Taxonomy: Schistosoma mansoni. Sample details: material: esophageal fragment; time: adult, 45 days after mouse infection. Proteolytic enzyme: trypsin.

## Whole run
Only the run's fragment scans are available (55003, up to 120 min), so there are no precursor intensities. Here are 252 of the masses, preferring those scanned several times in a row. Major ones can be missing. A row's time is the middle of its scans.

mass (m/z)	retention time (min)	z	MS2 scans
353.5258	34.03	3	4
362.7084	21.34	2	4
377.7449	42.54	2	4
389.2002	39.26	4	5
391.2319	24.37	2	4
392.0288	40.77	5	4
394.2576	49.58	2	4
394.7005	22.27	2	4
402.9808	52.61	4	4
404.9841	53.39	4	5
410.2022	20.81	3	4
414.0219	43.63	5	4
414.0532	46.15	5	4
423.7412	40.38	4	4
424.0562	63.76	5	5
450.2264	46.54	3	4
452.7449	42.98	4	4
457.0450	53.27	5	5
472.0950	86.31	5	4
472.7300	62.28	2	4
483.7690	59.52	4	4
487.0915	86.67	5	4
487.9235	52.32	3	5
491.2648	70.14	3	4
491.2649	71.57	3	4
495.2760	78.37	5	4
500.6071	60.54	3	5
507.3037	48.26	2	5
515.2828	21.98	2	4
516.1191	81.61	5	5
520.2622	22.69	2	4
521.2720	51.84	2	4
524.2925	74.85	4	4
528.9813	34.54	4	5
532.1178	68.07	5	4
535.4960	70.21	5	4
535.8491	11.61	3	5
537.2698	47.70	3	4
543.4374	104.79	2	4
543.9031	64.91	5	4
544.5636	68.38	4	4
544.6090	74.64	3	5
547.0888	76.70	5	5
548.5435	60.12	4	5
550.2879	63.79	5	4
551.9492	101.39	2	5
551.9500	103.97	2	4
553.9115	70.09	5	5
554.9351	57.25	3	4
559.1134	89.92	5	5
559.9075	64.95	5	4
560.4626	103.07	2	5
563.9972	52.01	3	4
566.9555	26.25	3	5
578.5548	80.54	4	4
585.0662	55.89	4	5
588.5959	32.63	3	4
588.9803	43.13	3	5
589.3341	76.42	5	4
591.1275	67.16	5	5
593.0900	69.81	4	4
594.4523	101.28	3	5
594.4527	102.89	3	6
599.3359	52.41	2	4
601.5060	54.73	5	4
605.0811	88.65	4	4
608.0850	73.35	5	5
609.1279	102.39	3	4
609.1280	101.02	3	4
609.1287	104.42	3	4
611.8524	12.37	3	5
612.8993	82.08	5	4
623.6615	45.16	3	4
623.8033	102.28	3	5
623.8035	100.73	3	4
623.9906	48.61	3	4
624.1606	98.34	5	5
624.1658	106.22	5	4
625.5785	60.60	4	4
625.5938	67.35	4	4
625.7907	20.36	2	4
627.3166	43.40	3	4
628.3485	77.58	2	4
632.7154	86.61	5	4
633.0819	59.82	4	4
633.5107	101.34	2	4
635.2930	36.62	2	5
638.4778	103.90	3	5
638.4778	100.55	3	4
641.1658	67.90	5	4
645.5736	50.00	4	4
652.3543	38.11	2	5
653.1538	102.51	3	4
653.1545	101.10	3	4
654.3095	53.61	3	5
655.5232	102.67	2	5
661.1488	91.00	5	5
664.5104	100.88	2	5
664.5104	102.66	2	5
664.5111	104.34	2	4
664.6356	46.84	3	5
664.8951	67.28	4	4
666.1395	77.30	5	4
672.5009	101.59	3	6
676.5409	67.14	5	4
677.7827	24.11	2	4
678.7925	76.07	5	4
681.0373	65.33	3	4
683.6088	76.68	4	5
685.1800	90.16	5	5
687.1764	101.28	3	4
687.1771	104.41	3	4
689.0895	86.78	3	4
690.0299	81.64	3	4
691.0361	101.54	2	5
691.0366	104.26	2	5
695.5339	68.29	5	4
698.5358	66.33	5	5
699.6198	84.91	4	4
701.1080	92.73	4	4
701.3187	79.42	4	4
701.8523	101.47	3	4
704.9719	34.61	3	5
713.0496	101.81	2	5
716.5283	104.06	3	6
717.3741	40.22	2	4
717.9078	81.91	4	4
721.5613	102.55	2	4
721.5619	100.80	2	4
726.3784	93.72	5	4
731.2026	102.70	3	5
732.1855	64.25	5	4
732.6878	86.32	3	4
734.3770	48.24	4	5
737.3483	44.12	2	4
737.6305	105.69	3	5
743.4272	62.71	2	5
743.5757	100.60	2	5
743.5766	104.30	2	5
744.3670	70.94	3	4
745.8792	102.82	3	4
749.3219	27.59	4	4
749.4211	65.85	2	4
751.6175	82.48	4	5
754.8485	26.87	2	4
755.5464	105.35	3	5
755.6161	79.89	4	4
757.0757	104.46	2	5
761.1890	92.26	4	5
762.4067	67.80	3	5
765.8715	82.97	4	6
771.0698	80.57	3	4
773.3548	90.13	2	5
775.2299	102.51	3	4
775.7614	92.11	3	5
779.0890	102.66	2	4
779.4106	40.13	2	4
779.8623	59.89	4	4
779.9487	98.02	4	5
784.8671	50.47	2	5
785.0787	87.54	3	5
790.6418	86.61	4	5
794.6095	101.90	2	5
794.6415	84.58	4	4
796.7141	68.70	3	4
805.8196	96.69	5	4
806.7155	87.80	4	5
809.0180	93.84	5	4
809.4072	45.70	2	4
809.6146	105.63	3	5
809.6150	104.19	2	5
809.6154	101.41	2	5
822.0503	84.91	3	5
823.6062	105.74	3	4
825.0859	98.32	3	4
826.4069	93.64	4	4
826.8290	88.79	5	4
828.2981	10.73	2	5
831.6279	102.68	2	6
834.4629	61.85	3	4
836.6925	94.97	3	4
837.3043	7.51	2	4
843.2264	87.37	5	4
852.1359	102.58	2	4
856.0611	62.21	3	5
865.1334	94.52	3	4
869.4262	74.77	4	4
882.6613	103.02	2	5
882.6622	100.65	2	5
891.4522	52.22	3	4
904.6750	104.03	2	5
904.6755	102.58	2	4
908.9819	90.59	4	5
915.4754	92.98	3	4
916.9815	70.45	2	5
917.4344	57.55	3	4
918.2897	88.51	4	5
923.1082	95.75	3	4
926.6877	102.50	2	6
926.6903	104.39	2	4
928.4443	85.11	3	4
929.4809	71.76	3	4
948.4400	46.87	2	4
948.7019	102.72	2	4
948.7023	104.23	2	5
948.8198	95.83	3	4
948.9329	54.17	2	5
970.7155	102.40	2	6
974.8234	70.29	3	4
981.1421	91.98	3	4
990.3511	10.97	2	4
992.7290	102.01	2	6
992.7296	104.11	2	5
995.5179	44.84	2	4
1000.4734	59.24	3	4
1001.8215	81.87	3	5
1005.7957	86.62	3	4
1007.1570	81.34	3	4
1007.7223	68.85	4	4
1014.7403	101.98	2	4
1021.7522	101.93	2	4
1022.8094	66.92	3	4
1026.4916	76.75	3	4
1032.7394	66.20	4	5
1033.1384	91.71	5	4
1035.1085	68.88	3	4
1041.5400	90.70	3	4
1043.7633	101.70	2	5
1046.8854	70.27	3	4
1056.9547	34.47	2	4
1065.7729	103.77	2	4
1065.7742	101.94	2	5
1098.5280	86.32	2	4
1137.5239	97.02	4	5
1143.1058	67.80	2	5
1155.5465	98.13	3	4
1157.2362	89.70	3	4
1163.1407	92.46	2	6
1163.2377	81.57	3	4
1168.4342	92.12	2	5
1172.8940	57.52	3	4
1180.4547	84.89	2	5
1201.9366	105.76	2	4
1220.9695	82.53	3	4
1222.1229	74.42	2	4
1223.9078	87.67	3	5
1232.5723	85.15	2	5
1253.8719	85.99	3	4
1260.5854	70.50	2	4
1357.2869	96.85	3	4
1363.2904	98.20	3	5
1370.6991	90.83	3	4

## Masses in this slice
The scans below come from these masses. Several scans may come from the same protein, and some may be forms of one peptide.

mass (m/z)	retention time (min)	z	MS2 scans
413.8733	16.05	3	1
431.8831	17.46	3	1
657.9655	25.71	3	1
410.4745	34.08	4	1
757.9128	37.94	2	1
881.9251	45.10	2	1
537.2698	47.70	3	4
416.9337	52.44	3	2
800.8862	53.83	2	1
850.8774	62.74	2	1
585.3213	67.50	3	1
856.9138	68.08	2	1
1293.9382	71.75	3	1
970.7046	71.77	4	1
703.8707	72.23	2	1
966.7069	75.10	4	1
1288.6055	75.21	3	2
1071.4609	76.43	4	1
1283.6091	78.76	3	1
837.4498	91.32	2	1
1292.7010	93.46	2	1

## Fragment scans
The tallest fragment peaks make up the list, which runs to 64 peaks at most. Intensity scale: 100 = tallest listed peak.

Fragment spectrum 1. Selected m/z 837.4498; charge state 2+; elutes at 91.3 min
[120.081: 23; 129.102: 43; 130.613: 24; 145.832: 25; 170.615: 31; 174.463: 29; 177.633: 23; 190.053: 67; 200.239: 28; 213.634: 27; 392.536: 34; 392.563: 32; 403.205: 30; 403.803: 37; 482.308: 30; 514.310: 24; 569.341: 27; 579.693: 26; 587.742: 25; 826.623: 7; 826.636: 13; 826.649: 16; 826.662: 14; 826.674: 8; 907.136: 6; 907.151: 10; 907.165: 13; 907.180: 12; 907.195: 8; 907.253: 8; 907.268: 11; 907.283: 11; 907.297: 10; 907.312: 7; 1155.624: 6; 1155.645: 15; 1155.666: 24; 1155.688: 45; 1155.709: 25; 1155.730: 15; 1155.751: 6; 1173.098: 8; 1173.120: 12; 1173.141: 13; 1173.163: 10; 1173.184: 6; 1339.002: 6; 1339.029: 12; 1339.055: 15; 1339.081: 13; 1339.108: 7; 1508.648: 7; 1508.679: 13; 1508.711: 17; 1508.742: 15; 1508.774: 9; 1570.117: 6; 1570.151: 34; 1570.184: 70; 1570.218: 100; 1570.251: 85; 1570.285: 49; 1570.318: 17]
Explained peaks: 190.053 b(1) | 1155.688 y(10) | 482.308 y(4) | 569.341 y(5) | 120.081 imm F
Likeliest peptide: (ac)-M(ox)DTIFVNLLSPLPR
Conf.: strong

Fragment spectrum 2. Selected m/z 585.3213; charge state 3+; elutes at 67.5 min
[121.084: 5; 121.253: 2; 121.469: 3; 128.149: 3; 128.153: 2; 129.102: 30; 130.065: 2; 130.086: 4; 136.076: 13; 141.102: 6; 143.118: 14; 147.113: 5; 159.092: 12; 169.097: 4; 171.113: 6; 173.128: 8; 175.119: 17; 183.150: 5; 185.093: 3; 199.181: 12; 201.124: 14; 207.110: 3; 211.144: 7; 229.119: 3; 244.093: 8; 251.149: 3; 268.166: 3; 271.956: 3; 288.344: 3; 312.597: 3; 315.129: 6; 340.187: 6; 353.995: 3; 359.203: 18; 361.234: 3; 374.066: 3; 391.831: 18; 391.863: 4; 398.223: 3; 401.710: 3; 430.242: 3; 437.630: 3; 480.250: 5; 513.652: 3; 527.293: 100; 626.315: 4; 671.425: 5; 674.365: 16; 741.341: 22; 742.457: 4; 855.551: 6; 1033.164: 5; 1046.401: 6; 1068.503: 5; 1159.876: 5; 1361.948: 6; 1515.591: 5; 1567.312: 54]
Explained peaks: 527.293 y(5) | 359.203 y(3) | 175.119 y(1) | 674.365 y(6) | 199.181 a(2) | 315.129 int. AQD | 340.187 int. PLE | 626.315 int. PLESAQ | 430.242 y(4) | 207.110 y(4)-NH3²⁺
Likeliest peptide: ILPLESAQDLFPAPSR
Conf.: strong

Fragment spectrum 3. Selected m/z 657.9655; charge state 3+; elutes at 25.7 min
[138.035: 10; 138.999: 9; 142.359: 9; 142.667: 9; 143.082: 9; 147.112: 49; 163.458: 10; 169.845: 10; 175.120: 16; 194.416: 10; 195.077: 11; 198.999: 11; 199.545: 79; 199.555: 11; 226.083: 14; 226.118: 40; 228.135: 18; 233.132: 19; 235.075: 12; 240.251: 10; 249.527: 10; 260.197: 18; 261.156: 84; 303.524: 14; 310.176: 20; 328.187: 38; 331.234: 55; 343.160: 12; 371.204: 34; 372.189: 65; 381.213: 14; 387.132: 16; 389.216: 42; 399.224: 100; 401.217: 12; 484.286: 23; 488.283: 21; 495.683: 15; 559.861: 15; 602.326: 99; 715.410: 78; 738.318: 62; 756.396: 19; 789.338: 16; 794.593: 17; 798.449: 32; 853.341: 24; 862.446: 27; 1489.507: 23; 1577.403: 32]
Explained peaks: no ion series assigned
Likeliest peptide: none found

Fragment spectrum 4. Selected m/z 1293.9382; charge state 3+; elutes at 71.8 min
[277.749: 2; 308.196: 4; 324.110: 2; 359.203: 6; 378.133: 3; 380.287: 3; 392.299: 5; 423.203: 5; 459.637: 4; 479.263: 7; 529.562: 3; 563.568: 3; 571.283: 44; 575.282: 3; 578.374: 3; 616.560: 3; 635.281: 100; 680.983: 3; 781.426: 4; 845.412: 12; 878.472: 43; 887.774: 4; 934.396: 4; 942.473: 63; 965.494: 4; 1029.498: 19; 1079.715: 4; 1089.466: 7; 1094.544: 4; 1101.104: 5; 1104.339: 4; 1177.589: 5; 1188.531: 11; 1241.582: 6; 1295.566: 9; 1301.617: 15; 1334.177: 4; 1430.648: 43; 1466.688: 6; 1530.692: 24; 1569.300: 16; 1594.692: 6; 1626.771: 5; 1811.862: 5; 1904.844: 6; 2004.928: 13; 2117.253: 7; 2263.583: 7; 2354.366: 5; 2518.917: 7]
Explained peaks: 635.281 y(5) | 942.473 y(8) | 571.283 y(5)-CH4SO | 878.472 y(8)-CH4SO | 1430.648 b(12) | 1530.692 y(14)-CH4SO | 1029.498 y(9) | 1301.617 b(11) | 2004.928 b(17) | 845.412 y(7) | 1188.531 b(10) | 1089.466 b(9) | 479.263 int. HVIE | 1241.582 y(11)-CH4SO | 359.203 y(3)-CH4SO | 1594.692 y(14) | 1626.771 b(14) | 1811.862 y(17)-CH4SO | 423.203 y(3) | 1094.544 y(10)-CH4SO | 934.396 b(8)-H2O | 308.196 int. PPI | 575.282 int. PVYNT | 378.133 int. TM(ox)E
Likeliest peptide: DTDC(cam)ITFVHVIEPVYNTPAIGMTM(ox)ESPPIPDM(ox)TR
Conf.: weak
Also possible: DTDC(cam)ITFVHVIEPVYNTPAIGM(ox)TMESPPIPDM(ox)TR (very weak)
The fragments leave the site open.

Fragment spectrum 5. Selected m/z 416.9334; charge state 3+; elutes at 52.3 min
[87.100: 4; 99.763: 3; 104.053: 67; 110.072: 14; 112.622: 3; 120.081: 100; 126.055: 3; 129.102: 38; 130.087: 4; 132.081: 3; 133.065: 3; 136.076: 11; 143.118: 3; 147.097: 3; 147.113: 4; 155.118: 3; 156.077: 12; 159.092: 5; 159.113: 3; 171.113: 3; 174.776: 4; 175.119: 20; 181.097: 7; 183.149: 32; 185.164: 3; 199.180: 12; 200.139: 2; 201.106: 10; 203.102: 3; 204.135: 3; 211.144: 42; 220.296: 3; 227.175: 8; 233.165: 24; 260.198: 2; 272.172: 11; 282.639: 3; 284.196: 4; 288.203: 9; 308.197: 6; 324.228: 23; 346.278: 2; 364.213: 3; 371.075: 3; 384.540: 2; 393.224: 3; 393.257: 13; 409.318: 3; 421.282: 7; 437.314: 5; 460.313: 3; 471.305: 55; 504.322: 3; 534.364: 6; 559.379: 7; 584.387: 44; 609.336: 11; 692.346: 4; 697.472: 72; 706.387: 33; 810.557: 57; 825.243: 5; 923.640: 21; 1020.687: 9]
Explained peaks: 697.472 y(6) | 104.053 imm M | 810.557 y(7) | 471.305 y(4) | 584.387 y(5) | 211.144 int. PL | 183.149 int. PL-CO | 324.228 int. PLI | 923.640 y(8) | 175.119 y(1) | 199.180 int. LI-CO | 272.172 y(2) | 201.106 a(2) | 1020.687 y(9) | 227.175 int. LI | 421.282 int. PPLI | 559.379 y(10)²⁺ | 308.197 int. PPL | 534.364 int. PPLIL | 437.314 int. PLIL | 200.139 int. AK
Likeliest peptide: MPPLILIAKPR
Conf.: very strong

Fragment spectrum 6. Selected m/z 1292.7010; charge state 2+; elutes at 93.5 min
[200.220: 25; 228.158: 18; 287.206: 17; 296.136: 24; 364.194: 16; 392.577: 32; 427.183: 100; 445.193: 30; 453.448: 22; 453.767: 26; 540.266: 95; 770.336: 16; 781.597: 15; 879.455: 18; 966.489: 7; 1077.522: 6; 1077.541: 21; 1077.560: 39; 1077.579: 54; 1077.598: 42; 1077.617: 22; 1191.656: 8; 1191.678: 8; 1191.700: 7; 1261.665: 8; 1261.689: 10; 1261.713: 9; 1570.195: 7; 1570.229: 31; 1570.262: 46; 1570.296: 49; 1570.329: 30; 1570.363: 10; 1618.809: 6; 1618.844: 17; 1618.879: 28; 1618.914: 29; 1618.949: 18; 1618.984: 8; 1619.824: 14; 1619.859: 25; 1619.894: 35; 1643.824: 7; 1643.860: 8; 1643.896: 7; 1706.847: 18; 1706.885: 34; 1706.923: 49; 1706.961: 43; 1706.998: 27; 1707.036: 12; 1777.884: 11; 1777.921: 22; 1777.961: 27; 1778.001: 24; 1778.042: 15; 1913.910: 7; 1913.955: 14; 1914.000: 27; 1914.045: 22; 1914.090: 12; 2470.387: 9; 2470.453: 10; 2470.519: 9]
Explained peaks: 427.183 b(4)-H2O | 540.266 b(5)-H2O | 1077.579 y(10) | 445.193 b(4) | 1618.914 y(15) | 296.136 int. HAS | 1914.045 y(18) | 879.455 b(8) | 1261.713 y(12) | 966.489 b(9)
Likeliest peptide: (ac)-SEVSLLHASPFIALPFVGAFVGQR
Conf.: strong

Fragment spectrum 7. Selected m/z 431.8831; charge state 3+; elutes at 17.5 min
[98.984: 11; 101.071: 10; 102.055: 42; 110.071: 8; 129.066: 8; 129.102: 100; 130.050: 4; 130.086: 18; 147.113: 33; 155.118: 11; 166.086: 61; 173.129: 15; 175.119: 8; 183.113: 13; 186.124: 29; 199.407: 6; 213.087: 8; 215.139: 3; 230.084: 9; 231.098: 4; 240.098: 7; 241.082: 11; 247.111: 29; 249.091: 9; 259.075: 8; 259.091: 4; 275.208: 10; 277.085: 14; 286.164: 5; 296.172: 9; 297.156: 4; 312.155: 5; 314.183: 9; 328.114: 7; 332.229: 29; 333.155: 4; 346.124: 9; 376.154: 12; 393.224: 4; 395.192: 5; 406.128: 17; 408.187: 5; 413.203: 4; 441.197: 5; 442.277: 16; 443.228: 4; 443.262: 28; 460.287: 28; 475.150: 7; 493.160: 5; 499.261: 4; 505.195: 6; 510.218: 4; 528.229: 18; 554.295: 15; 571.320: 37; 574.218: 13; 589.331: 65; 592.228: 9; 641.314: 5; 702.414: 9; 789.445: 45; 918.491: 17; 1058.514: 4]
Explained peaks: 129.102 y(1)-H2O | 589.331 y(5) | 789.445 y(7) | 102.055 imm E | 571.320 y(5)-H2O | 147.113 y(1) | 332.229 y(3) | 247.111 b(2) | 186.124 int. GK | 460.287 y(4) | 443.262 y(4)-NH3 | 130.086 y(1)-NH3 | 528.229 b(5)-CH4SO | 406.128 int. M(ox)EE | 918.491 y(8) | 442.277 y(4)-H2O | 277.085 int. M(ox)E | 183.113 b(2)-CH4SO | 574.218 b(5)-H2O | 376.154 b(3) | 241.082 int. EE-H2O | 275.208 y(2) | 101.071 imm Q | 314.183 int. QGK | 702.414 y(6) | 346.124 int. EES | 592.228 b(5) | 249.091 int. M(ox)E-CO | 259.075 int. M(ox)E-H2O | 328.114 int. EES-H2O | 505.195 b(4) | 641.314 b(6)-CH4SO | 286.164 y(5)-H2O²⁺ | 441.197 b(4)-CH4SO | 493.160 int. M(ox)EES | 312.155 b(3)-CH4SO | 443.228 int. EQGK | 231.098 int. EE-CO | 259.091 int. EE
Likeliest peptide: VM(ox)EESIEQGKK
Conf.: very strong

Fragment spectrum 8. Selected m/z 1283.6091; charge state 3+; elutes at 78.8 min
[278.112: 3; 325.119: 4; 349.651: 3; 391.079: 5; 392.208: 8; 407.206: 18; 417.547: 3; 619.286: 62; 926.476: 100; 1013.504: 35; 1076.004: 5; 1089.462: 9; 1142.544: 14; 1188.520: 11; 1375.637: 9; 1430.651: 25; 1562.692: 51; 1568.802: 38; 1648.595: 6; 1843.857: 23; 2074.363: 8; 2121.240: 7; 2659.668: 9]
Explained peaks: 926.476 y(8) | 619.286 y(5) | 1562.692 y(14) | 1013.504 y(9) | 1430.651 b(12) | 1843.857 y(17) | 407.206 y(3) | 1142.544 y(10) | 1188.520 b(10) | 1089.462 b(9) | 278.112 int. YN
Likeliest peptide: DTDC(cam)ITFVHVIEPVYNTPAIGMTMESPPIPDMTR at M+1
Conf.: strong

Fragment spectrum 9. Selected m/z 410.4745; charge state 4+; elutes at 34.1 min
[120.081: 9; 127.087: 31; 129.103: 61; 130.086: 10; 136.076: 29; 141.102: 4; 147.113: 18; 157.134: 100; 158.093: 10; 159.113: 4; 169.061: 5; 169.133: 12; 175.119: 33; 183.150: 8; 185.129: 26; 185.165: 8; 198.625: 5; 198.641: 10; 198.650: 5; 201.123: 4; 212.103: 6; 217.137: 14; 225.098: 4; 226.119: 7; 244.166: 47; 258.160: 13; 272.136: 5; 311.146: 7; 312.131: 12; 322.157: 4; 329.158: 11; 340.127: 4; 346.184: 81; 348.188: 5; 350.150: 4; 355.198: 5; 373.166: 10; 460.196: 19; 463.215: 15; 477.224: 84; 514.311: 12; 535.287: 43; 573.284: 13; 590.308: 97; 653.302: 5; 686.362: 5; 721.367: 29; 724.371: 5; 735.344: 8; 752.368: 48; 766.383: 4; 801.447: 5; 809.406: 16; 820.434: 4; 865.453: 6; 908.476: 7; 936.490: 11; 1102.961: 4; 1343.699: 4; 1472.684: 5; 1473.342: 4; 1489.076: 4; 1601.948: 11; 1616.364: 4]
Explained peaks: 157.134 a(2) | 590.308 y(5) | 477.224 y(4) | 346.184 y(3) | 244.166 a(3) | 175.119 y(1) | 185.129 b(2) | 460.196 y(4)-NH3 | 573.284 y(5)-NH3 | 936.490 b(9) | 329.158 y(3)-NH3 | 158.093 y(1)-NH3 | 686.362 y(6)-NH3 | 724.371 b(14)-NH3²⁺ | 272.136 y(2)-NH3 | 201.123 int. IS | 340.127 int. SDH
Likeliest peptide: AISDHKANVILMGNR
Conf.: strong

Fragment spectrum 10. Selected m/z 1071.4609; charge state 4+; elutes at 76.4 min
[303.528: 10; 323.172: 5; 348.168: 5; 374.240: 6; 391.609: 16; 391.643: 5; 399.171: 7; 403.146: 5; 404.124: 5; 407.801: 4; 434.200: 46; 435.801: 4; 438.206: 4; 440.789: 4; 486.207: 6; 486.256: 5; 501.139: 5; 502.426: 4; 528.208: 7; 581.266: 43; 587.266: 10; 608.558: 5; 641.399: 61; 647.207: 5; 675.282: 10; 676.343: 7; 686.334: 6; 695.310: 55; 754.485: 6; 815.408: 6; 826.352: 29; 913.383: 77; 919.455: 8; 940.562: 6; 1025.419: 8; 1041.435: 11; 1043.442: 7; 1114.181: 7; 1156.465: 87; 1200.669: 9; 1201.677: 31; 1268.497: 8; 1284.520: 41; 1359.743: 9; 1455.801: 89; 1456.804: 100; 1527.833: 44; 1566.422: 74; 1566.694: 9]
Explained peaks: 1156.465 y(10) | 913.383 y(8) | 695.310 y(6) | 434.200 y(4) | 581.266 y(5) | 1284.520 y(11) | 826.352 y(7) | 1041.435 y(9) | 675.282 b(6)-H2O | 919.455 b(8) | 399.171 b(4)-H2O | 528.208 b(5)-H2O | 374.240 int. FLL | 404.124 int. C(cam)DQ
Likeliest peptide: EGVMEFLLVNHPLDC(cam)PIC(cam)DQGGEC(cam)DLQDQSMNFGSDR
Conf.: strong

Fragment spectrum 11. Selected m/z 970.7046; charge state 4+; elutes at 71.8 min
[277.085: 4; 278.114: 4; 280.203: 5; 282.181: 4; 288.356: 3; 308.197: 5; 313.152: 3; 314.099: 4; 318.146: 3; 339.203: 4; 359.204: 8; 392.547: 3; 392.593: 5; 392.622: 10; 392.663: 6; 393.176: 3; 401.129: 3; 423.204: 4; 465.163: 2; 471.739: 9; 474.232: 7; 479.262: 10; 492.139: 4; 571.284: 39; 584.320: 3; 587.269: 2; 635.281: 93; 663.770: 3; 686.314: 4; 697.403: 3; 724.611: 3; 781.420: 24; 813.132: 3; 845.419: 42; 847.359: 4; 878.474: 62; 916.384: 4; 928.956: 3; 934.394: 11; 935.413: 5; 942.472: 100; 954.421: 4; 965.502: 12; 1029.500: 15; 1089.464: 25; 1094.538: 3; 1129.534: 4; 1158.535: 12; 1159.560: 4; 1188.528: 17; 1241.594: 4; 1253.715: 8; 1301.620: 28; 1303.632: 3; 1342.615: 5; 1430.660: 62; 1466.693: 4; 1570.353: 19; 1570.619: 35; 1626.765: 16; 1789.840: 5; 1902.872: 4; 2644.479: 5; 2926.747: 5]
Explained peaks: 942.472 y(8) | 635.281 y(5) | 878.474 y(8)-CH4SO | 1430.660 b(12) | 845.419 y(7) | 571.284 y(5)-CH4SO | 1301.620 b(11) | 1089.464 b(9) | 781.420 y(7)-CH4SO | 1188.528 b(10) | 1626.765 b(14) | 1029.500 y(9) | 1158.535 y(10) | 965.502 y(9)-CH4SO | 934.394 b(8)-H2O | 479.262 int. HVIE | 471.739 y(8)²⁺ | 359.204 y(3)-CH4SO | 474.232 y(4)-CH4SO | 1789.840 b(15) | 308.197 int. PPI | 278.114 int. YN | 339.203 int. PAIG | 492.139 b(4) | 282.181 int. PAI | 314.099 b(3)-H2O | 423.204 y(3) | 277.085 int. M(ox)E | 313.152 int. NTP | 318.146 y(5)²⁺ | 465.163 int. TM(ox)ES
Likeliest peptide: DTDC(cam)ITFVHVIEPVYNTPAIGMTM(ox)ESPPIPDM(ox)TR
Conf.: weak
Also possible: DTDC(cam)ITFVHVIEPVYNTPAIGM(ox)TMESPPIPDM(ox)TR (very weak)
The fragments leave the site open.

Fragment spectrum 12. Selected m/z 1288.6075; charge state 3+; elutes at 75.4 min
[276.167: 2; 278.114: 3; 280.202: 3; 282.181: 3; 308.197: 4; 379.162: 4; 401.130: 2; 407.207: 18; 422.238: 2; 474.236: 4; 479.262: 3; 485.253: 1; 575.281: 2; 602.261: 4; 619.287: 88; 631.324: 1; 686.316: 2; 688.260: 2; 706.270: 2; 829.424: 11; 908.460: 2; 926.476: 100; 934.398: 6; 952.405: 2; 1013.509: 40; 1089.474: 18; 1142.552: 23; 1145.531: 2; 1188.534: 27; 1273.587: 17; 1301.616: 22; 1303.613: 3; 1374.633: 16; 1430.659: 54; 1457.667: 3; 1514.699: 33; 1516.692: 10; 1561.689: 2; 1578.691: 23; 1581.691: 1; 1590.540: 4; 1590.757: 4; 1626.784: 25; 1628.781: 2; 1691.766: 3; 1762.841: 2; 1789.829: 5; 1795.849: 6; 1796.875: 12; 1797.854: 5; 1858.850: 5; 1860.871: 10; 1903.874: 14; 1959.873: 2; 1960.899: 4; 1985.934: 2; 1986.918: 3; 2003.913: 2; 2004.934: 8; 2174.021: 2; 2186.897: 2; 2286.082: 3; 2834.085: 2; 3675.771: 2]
Explained peaks: 926.476 y(8) | 619.287 y(5) | 1430.659 b(12) | 1013.509 y(9) | 1514.699 y(14)-CH4SO | 1188.534 b(10) | 1626.784 b(14) | 1142.552 y(10) | 1578.691 y(14) | 1301.616 b(11) | 1089.474 b(9) | 407.207 y(3) | 1273.587 y(11) | 1374.633 y(12) | 1903.874 b(16) | 829.424 y(7) | 2004.934 b(17) | 934.398 b(8)-H2O | 1789.829 b(15) | 1960.899 y(18) | 379.162 int. YNT | 308.197 int. PPI | 474.236 int. PVYN | 602.261 y(5)-NH3 | 1457.667 y(13)-CH4SO | 1986.918 b(17)-H2O | 479.262 int. HVIE | 278.114 int. YN | 1691.766 y(15) | 2286.082 b(20) | 282.181 int. PAI | 952.405 b(8) | 575.281 int. PVYNT | 2174.021 y(20)-CH4SO | 908.460 y(8)-H2O | 706.270 b(6) | 688.260 b(6)-H2O | 276.167 y(2) | 485.253 int. TFVH
Likeliest peptide: DTDC(cam)ITFVHVIEPVYNTPAIGM(ox)TMESPPIPDMTR
Conf.: very strong

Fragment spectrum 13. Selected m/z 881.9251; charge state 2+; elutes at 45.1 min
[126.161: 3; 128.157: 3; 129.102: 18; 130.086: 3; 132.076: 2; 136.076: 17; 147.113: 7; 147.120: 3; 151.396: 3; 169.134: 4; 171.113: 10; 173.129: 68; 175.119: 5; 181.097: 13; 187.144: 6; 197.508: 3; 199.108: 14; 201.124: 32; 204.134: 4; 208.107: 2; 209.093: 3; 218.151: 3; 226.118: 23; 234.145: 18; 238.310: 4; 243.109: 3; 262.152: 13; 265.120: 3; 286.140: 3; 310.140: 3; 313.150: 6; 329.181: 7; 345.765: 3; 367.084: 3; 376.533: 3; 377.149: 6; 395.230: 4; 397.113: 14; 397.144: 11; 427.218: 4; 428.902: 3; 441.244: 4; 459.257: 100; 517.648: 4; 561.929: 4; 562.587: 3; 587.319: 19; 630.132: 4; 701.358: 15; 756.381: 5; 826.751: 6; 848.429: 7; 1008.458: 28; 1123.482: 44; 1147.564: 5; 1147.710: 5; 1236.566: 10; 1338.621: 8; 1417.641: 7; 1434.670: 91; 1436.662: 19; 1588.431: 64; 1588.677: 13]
Explained peaks: 459.257 y(4) | 1434.670 y(13) | 173.129 a(2) | 1123.482 y(10) | 201.124 b(2) | 1008.458 y(9) | 226.118 int. QP | 587.319 y(6) | 129.102 y(1)-H2O | 234.145 y(2) | 701.358 y(7) | 199.108 int. PT | 181.097 int. PT-H2O | 171.113 int. PT-CO | 1236.566 y(11) | 1417.641 y(13)-NH3 | 147.113 y(1) | 329.181 b(3) | 848.429 y(8) | 313.150 int. PQS | 427.218 int. PTID | 441.244 y(4)-H2O | 130.086 y(1)-NH3 | 243.109 int. NGA
Likeliest peptide: SLQPTIDC(cam)FNGAPQSK
Conf.: very strong

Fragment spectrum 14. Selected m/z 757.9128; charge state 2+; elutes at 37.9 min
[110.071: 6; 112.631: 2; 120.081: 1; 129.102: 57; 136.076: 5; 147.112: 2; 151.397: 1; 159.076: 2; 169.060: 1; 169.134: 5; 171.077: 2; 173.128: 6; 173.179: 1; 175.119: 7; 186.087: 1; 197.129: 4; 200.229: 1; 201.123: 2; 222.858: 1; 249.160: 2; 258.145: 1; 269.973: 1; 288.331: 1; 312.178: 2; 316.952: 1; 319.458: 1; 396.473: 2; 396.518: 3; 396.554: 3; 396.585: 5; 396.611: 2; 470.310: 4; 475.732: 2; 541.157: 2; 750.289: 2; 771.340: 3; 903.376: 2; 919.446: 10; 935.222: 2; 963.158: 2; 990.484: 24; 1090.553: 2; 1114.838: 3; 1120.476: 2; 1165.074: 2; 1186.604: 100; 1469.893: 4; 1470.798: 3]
Explained peaks: 1186.604 y(11) | 990.484 y(9) | 919.446 y(8) | 175.119 y(1) | 173.128 a(2) | 169.134 int. PV-CO | 470.310 y(4) | 197.129 int. PV | 201.123 b(2) | 159.076 int. AS | 258.145 int. VAS
Likeliest peptide: SLKPVASC(cam)AMPVVR
Conf.: strong

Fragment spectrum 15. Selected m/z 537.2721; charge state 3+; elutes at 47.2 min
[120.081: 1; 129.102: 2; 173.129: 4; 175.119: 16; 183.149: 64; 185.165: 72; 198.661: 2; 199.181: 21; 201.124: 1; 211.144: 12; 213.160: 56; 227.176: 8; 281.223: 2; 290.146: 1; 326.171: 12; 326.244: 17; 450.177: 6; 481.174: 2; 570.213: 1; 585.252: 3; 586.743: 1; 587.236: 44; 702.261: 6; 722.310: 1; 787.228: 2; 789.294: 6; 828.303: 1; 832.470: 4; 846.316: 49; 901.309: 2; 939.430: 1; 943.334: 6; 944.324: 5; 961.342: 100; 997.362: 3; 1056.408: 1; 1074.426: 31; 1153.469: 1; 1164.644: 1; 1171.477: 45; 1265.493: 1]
Explained peaks: 961.342 y(8) | 185.165 a(2) | 183.149 int. IP-CO | 213.160 b(2) | 846.316 y(7) | 1171.477 y(10) | 587.236 y(4) | 1074.426 y(9) | 199.181 int. IL-CO | 326.244 b(3) | 175.119 y(1) | 211.144 int. IP | 326.171 int. PID | 227.176 int. IL | 789.294 y(6) | 450.177 y(3) | 702.261 y(5) | 943.334 y(8)-H2O | 944.324 y(8)-NH3 | 585.252 int. PIDGSD | 481.174 y(8)²⁺ | 1153.469 y(10)-H2O | 828.303 y(7)-H2O | 290.146 y(2) | 1056.408 y(9)-H2O | 570.213 y(4)-NH3
Likeliest peptide: VILIPIDGSDHC(cam)DR
Conf.: very strong

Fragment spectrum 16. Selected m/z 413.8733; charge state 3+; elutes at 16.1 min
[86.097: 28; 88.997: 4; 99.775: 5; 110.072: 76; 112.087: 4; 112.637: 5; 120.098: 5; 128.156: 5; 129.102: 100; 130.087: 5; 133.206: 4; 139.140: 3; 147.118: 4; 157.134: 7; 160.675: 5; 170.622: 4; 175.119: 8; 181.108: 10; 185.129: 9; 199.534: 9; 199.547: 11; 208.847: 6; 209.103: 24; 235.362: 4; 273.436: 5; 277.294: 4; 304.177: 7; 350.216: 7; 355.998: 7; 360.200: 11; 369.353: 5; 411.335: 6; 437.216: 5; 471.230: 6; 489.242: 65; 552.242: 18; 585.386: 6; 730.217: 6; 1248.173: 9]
Explained peaks: 110.072 imm H | 489.242 y(4) | 86.097 imm L/I | 209.103 b(2) | 552.242 b(5) | 360.200 y(3) | 181.108 a(2) | 185.129 int. AL | 175.119 y(1) | 304.177 b(3)-H2O | 157.134 int. AL-CO | 471.230 y(4)-H2O | 437.216 b(4) | 112.087 imm R-NH3
Likeliest peptide: HALDDAKENAR
Conf.: very strong

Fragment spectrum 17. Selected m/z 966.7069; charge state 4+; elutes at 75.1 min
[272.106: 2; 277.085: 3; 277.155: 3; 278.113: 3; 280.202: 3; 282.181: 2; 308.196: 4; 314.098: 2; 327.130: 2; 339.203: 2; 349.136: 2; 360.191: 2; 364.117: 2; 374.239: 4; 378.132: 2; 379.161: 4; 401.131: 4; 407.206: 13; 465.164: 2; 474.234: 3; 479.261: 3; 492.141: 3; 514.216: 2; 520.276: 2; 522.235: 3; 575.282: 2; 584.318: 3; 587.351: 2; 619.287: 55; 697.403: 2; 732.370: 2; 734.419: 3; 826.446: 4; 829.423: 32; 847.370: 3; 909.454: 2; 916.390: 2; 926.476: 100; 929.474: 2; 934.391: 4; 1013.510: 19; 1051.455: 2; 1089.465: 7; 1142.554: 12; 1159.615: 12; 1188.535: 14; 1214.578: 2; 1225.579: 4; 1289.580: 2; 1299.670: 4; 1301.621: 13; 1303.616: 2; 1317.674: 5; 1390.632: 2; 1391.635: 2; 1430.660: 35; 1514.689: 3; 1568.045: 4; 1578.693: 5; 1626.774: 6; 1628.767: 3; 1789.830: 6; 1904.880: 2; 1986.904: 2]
The same neutral mass as scan 12, at another charge and at about the same time. A modification may sit on another residue here, which would move the fragments between the two sites. Recurring here: that scan's b(15), y(3), y(5), y(7), y(8), y(9), y(10) and y(14).
Explained peaks: 926.476 y(8) | 619.287 y(5) | 1430.660 b(12) | 829.423 y(7) | 1013.510 y(9) | 1188.535 b(10) | 1301.621 b(11) | 407.206 y(3) | 1142.554 y(10) | 1089.465 b(9) | 1789.830 b(15) | 1626.774 b(14) | 1578.693 y(14) | 934.391 b(8)-H2O | 308.196 int. PPI | 379.161 int. YNT | 1225.579 y(11)-CH4SO | 277.085 int. M(ox)E | 492.141 b(4) | 1514.689 y(14)-CH4SO | 479.261 int. HVIE | 278.113 int. YN | 522.235 y(4) | 474.234 int. PVYN | 378.132 int. TM(ox)E | 575.282 int. PVYNT | 465.164 int. TM(ox)ES | 1289.580 y(11) | 339.203 int. PAIG | 360.191 int. PVY | 732.370 y(6) | 909.454 y(8)-NH3 | 1391.635 y(12) 13C | 282.181 int. PAI | 314.098 b(3)-H2O | 520.276 int. PPIPD | 364.117 int. M(ox)ES | 1390.632 y(12)
Likeliest peptide: DTDC(cam)ITFVHVIEPVYNTPAIGMTM(ox)ESPPIPDMTR
Conf.: very strong
Looks chimeric with: YLESSNVEELSSELGTPNDVFNVINK, charge 3, m/z 966.47; its peaks: 277.155 b(2) | 374.239 y(3) | 587.351 y(5) | 734.419 y(6) | 1051.455 b(9) | 1159.615 y(10) | 1317.674 y(12)

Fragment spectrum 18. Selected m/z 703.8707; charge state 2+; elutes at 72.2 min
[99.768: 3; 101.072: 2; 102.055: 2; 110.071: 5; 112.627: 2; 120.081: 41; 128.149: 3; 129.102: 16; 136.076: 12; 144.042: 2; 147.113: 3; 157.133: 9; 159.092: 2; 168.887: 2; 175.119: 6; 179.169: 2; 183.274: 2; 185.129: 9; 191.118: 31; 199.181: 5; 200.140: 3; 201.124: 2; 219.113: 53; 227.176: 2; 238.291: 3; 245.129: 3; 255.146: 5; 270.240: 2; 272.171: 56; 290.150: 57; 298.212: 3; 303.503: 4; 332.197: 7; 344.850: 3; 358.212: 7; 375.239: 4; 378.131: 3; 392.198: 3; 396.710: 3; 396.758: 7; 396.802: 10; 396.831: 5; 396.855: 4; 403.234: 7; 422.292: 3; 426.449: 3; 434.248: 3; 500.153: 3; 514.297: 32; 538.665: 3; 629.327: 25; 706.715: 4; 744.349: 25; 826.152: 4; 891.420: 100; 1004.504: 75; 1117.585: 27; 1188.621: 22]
Explained peaks: 891.420 y(7) | 1004.504 y(8) | 290.150 b(3) | 272.171 y(2) | 219.113 b(2) | 120.081 imm F | 514.297 y(4) | 191.118 a(2) | 1117.585 y(9) | 744.349 y(6) | 629.327 y(5) | 1188.621 y(10) | 157.133 int. AL-CO | 185.129 int. AL | 403.234 b(4) | 332.197 int. FAL | 175.119 y(1) | 255.146 y(2)-NH3 | 199.181 int. LL-CO | 375.239 a(4) | 298.212 int. ALL | 378.131 int. FDD | 102.055 imm E | 227.176 int. LL
Likeliest peptide: AFALLFDDIEPR
Conf.: very strong

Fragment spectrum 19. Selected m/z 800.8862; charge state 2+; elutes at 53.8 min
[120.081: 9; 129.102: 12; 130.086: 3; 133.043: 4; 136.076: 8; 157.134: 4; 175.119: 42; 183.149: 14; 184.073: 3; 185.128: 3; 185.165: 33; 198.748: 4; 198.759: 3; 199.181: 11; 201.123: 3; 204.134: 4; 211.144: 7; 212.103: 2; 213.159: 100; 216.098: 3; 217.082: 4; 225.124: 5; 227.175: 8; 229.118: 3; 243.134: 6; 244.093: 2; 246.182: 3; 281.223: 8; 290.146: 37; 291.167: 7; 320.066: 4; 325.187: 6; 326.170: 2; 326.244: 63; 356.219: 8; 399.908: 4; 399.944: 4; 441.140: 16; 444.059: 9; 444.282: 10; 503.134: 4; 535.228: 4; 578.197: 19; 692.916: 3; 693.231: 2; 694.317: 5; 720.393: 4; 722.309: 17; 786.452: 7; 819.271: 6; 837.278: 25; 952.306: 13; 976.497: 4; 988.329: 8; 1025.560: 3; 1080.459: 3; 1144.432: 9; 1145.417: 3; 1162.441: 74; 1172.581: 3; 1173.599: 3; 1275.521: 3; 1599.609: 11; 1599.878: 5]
Against scan 15, the neutral mass is about 9.04 Da lighter. The peaks in common include that scan's b(2), b(3), y(1) and y(2). Shifted by that mass: scan 15's y(3) to 441.140, y(4) to 578.197, y(5) to 693.231, y(7) to 837.278, y(8) to 952.306.
Explained peaks: 213.159 b(2) | 1162.441 y(10) | 326.244 b(3) | 175.119 y(1) | 290.146 y(2) | 185.165 a(2) | 837.278 y(7) | 578.197 y(4) | 441.140 y(3) | 183.149 int. IP-CO | 952.306 y(8) | 199.181 int. IL-CO | 1144.432 y(10)-H2O | 227.175 int. IL | 211.144 int. IP | 819.271 y(7)-H2O | 1275.521 y(11) | 1145.417 y(10)-NH3 | 201.123 int. ID-CO | 229.118 int. ID | 326.170 int. PID | 693.231 y(5)
Likeliest peptide: VILIPIDGSDHC(triox)DR
Conf.: strong

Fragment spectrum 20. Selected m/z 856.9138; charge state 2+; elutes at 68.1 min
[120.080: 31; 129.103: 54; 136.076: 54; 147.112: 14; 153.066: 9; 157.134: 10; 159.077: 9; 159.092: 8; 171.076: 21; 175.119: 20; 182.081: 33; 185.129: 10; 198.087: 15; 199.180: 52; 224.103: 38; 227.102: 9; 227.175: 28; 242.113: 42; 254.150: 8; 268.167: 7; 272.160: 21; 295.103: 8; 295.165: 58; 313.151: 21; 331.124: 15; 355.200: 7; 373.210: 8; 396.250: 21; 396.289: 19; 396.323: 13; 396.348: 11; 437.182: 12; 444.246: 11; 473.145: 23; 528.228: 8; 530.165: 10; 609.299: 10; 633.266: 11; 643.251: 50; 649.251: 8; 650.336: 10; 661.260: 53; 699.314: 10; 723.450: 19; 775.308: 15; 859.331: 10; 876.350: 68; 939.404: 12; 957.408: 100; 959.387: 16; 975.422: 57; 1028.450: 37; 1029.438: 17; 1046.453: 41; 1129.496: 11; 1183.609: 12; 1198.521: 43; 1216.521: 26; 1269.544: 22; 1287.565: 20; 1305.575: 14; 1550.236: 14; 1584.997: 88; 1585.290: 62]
Explained peaks: 957.408 b(10)-H2O | 876.350 b(9) | 295.165 y(2) | 975.422 b(10) | 136.076 imm Y | 661.260 b(7) | 199.180 int. LI-CO | 643.251 b(7)-H2O | 1046.453 b(11) | 1028.450 b(11)-H2O | 182.081 y(1) | 227.175 int. LI | 1216.521 b(13)-H2O | 473.145 b(5)-H2O | 272.160 int. TVA | 1287.565 b(14)-H2O | 1029.438 b(11)-NH3 | 331.124 b(4) | 775.308 b(8) | 1305.575 b(14) | 633.266 a(7) | 1129.496 b(12)-H2O | 185.129 int. AL | 859.331 b(9)-NH3 | 157.134 int. AL-CO | 530.165 b(6)-H2O | 159.077 int. GT | 254.150 int. TVA-H2O | 373.210 int. TVAT
Likeliest peptide: GDGTC(cam)GINTVATSALIY
Conf.: very strong

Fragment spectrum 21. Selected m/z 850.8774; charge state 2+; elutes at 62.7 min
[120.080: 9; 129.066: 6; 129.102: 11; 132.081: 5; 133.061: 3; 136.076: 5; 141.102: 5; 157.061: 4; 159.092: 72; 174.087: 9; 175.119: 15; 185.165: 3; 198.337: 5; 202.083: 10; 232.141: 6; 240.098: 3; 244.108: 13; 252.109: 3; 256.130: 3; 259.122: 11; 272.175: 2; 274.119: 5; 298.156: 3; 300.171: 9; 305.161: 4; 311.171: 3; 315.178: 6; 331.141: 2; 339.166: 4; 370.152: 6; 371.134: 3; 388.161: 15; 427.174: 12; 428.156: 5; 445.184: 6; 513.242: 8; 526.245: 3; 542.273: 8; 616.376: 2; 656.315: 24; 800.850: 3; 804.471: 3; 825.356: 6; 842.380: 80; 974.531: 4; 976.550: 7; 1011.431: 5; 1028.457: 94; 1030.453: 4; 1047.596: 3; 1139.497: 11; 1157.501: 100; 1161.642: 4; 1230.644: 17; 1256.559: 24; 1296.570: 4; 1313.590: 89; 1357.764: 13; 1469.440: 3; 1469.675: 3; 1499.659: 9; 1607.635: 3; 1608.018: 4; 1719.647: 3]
Explained peaks: 1157.501 y(9) | 1028.457 y(8) | 1313.590 y(11) | 842.380 y(7) | 159.092 imm W | 656.315 y(5) | 1256.559 y(10) | 175.119 y(1) | 388.161 b(3) | 244.108 int. WG | 427.174 b(4)-H2O | 1139.497 y(9)-H2O | 202.083 b(2) | 1499.659 y(12) | 174.087 a(2) | 120.080 imm F | 542.273 y(4) | 370.152 b(3)-H2O | 445.184 b(4) | 825.356 y(7)-NH3 | 136.076 imm Y | 274.119 int. SW | 1011.431 y(8)-NH3 | 428.156 b(4)-NH3 | 1296.570 y(11)-NH3 | 305.161 y(2)-NH3 | 526.245 b(5)-H2O | 371.134 b(3)-NH3 | 331.141 int. SWG
Likeliest peptide: NSWGVEWGENGYFR
Conf.: very strong

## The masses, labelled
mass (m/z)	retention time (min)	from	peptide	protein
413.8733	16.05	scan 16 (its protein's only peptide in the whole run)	HALDDAKENAR	Putative lupus la ribonucleoprotein (A0A3Q0KKC9) (rests on one peptide)
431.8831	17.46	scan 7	VM(ox)EESIEQGKK	Putative universal stress protein (G4VIW9)
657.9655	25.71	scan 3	unassigned	-
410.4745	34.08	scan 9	AISDHKANVILMGNR	Putative universal stress protein (G4VIW9)
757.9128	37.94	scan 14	SLKPVASC(cam)AMPVVR	NADH-ubiquinone oxidoreductase 75 kDa subunit, mitochondrial (A0A3Q0KEP5)
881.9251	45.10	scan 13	SLQPTIDC(cam)FNGAPQSK	Bcl2-associated athanogene, putative (G4LUU3)
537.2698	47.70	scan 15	VILIPIDGSDHC(cam)DR	Putative universal stress protein (G4VIW9)
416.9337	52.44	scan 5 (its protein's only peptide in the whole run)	MPPLILIAKPR	Putative ectonucleotide pyrophosphatase/phosphodiesterase (G4VRB5) (rests on one peptide)
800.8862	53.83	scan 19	VILIPIDGSDHC(triox)DR	Putative universal stress protein (G4VIW9)
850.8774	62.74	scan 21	NSWGVEWGENGYFR	CL1
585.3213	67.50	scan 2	ILPLESAQDLFPAPSR	protein O-GlcNAcase (G4LUF3)
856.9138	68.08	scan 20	GDGTC(cam)GINTVATSALIY	a variant or close relative of CL1
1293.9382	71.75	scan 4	DTDC(cam)ITFVHVIEPVYNTPAIGMTM(ox)ESPPIPDM(ox)TR (site uncertain)	Putative universal stress protein (G4VIW9)
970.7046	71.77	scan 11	DTDC(cam)ITFVHVIEPVYNTPAIGMTM(ox)ESPPIPDM(ox)TR (site uncertain)	Putative universal stress protein (G4VIW9)
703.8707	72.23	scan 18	AFALLFDDIEPR	protein O-GlcNAcase (G4LUF3)
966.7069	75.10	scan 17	DTDC(cam)ITFVHVIEPVYNTPAIGMTM(ox)ESPPIPDMTR	Putative universal stress protein (G4VIW9)
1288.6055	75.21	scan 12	DTDC(cam)ITFVHVIEPVYNTPAIGM(ox)TMESPPIPDMTR	Putative universal stress protein (G4VIW9)
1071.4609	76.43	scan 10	EGVMEFLLVNHPLDC(cam)PIC(cam)DQGGEC(cam)DLQDQSMNFGSDR	NADH-ubiquinone oxidoreductase 75 kDa subunit, mitochondrial (A0A3Q0KEP5)
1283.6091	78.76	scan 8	DTDC(cam)ITFVHVIEPVYNTPAIGMTMESPPIPDMTR at M+1	Putative universal stress protein (G4VIW9)
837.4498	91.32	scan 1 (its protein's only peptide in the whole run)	(ac)-M(ox)DTIFVNLLSPLPR	Polyprenal reductase (A0A5K4FEU2) (rests on one peptide)
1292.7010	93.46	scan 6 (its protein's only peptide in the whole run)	(ac)-SEVSLLHASPFIALPFVGAFVGQR	Putative peripheral-type benzodiazepine receptor (G4VJX2) (rests on one peptide)

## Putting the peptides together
- Scans 2 and 18: 2 peptides of protein O-GlcNAcase (G4LUF3). These scans cover residues 122-133 and 591-606 of its 1092 residues.
- Scans 4, 7, 8, 9, 11, 12, 15, 17 and 19: 4 peptides of Putative universal stress protein (G4VIW9). These scans cover residues 10-23, 35-79 and 112-126 of its 160 residues.
- Scans 10 and 14: 2 peptides of NADH-ubiquinone oxidoreductase 75 kDa subunit, mitochondrial (A0A3Q0KEP5). These scans cover residues 120-133 and 149-185 of its 767 residues.
- Scans 20 and 21: 2 peptides of Cathepsin L (CL1, Q26534) or of its close relatives.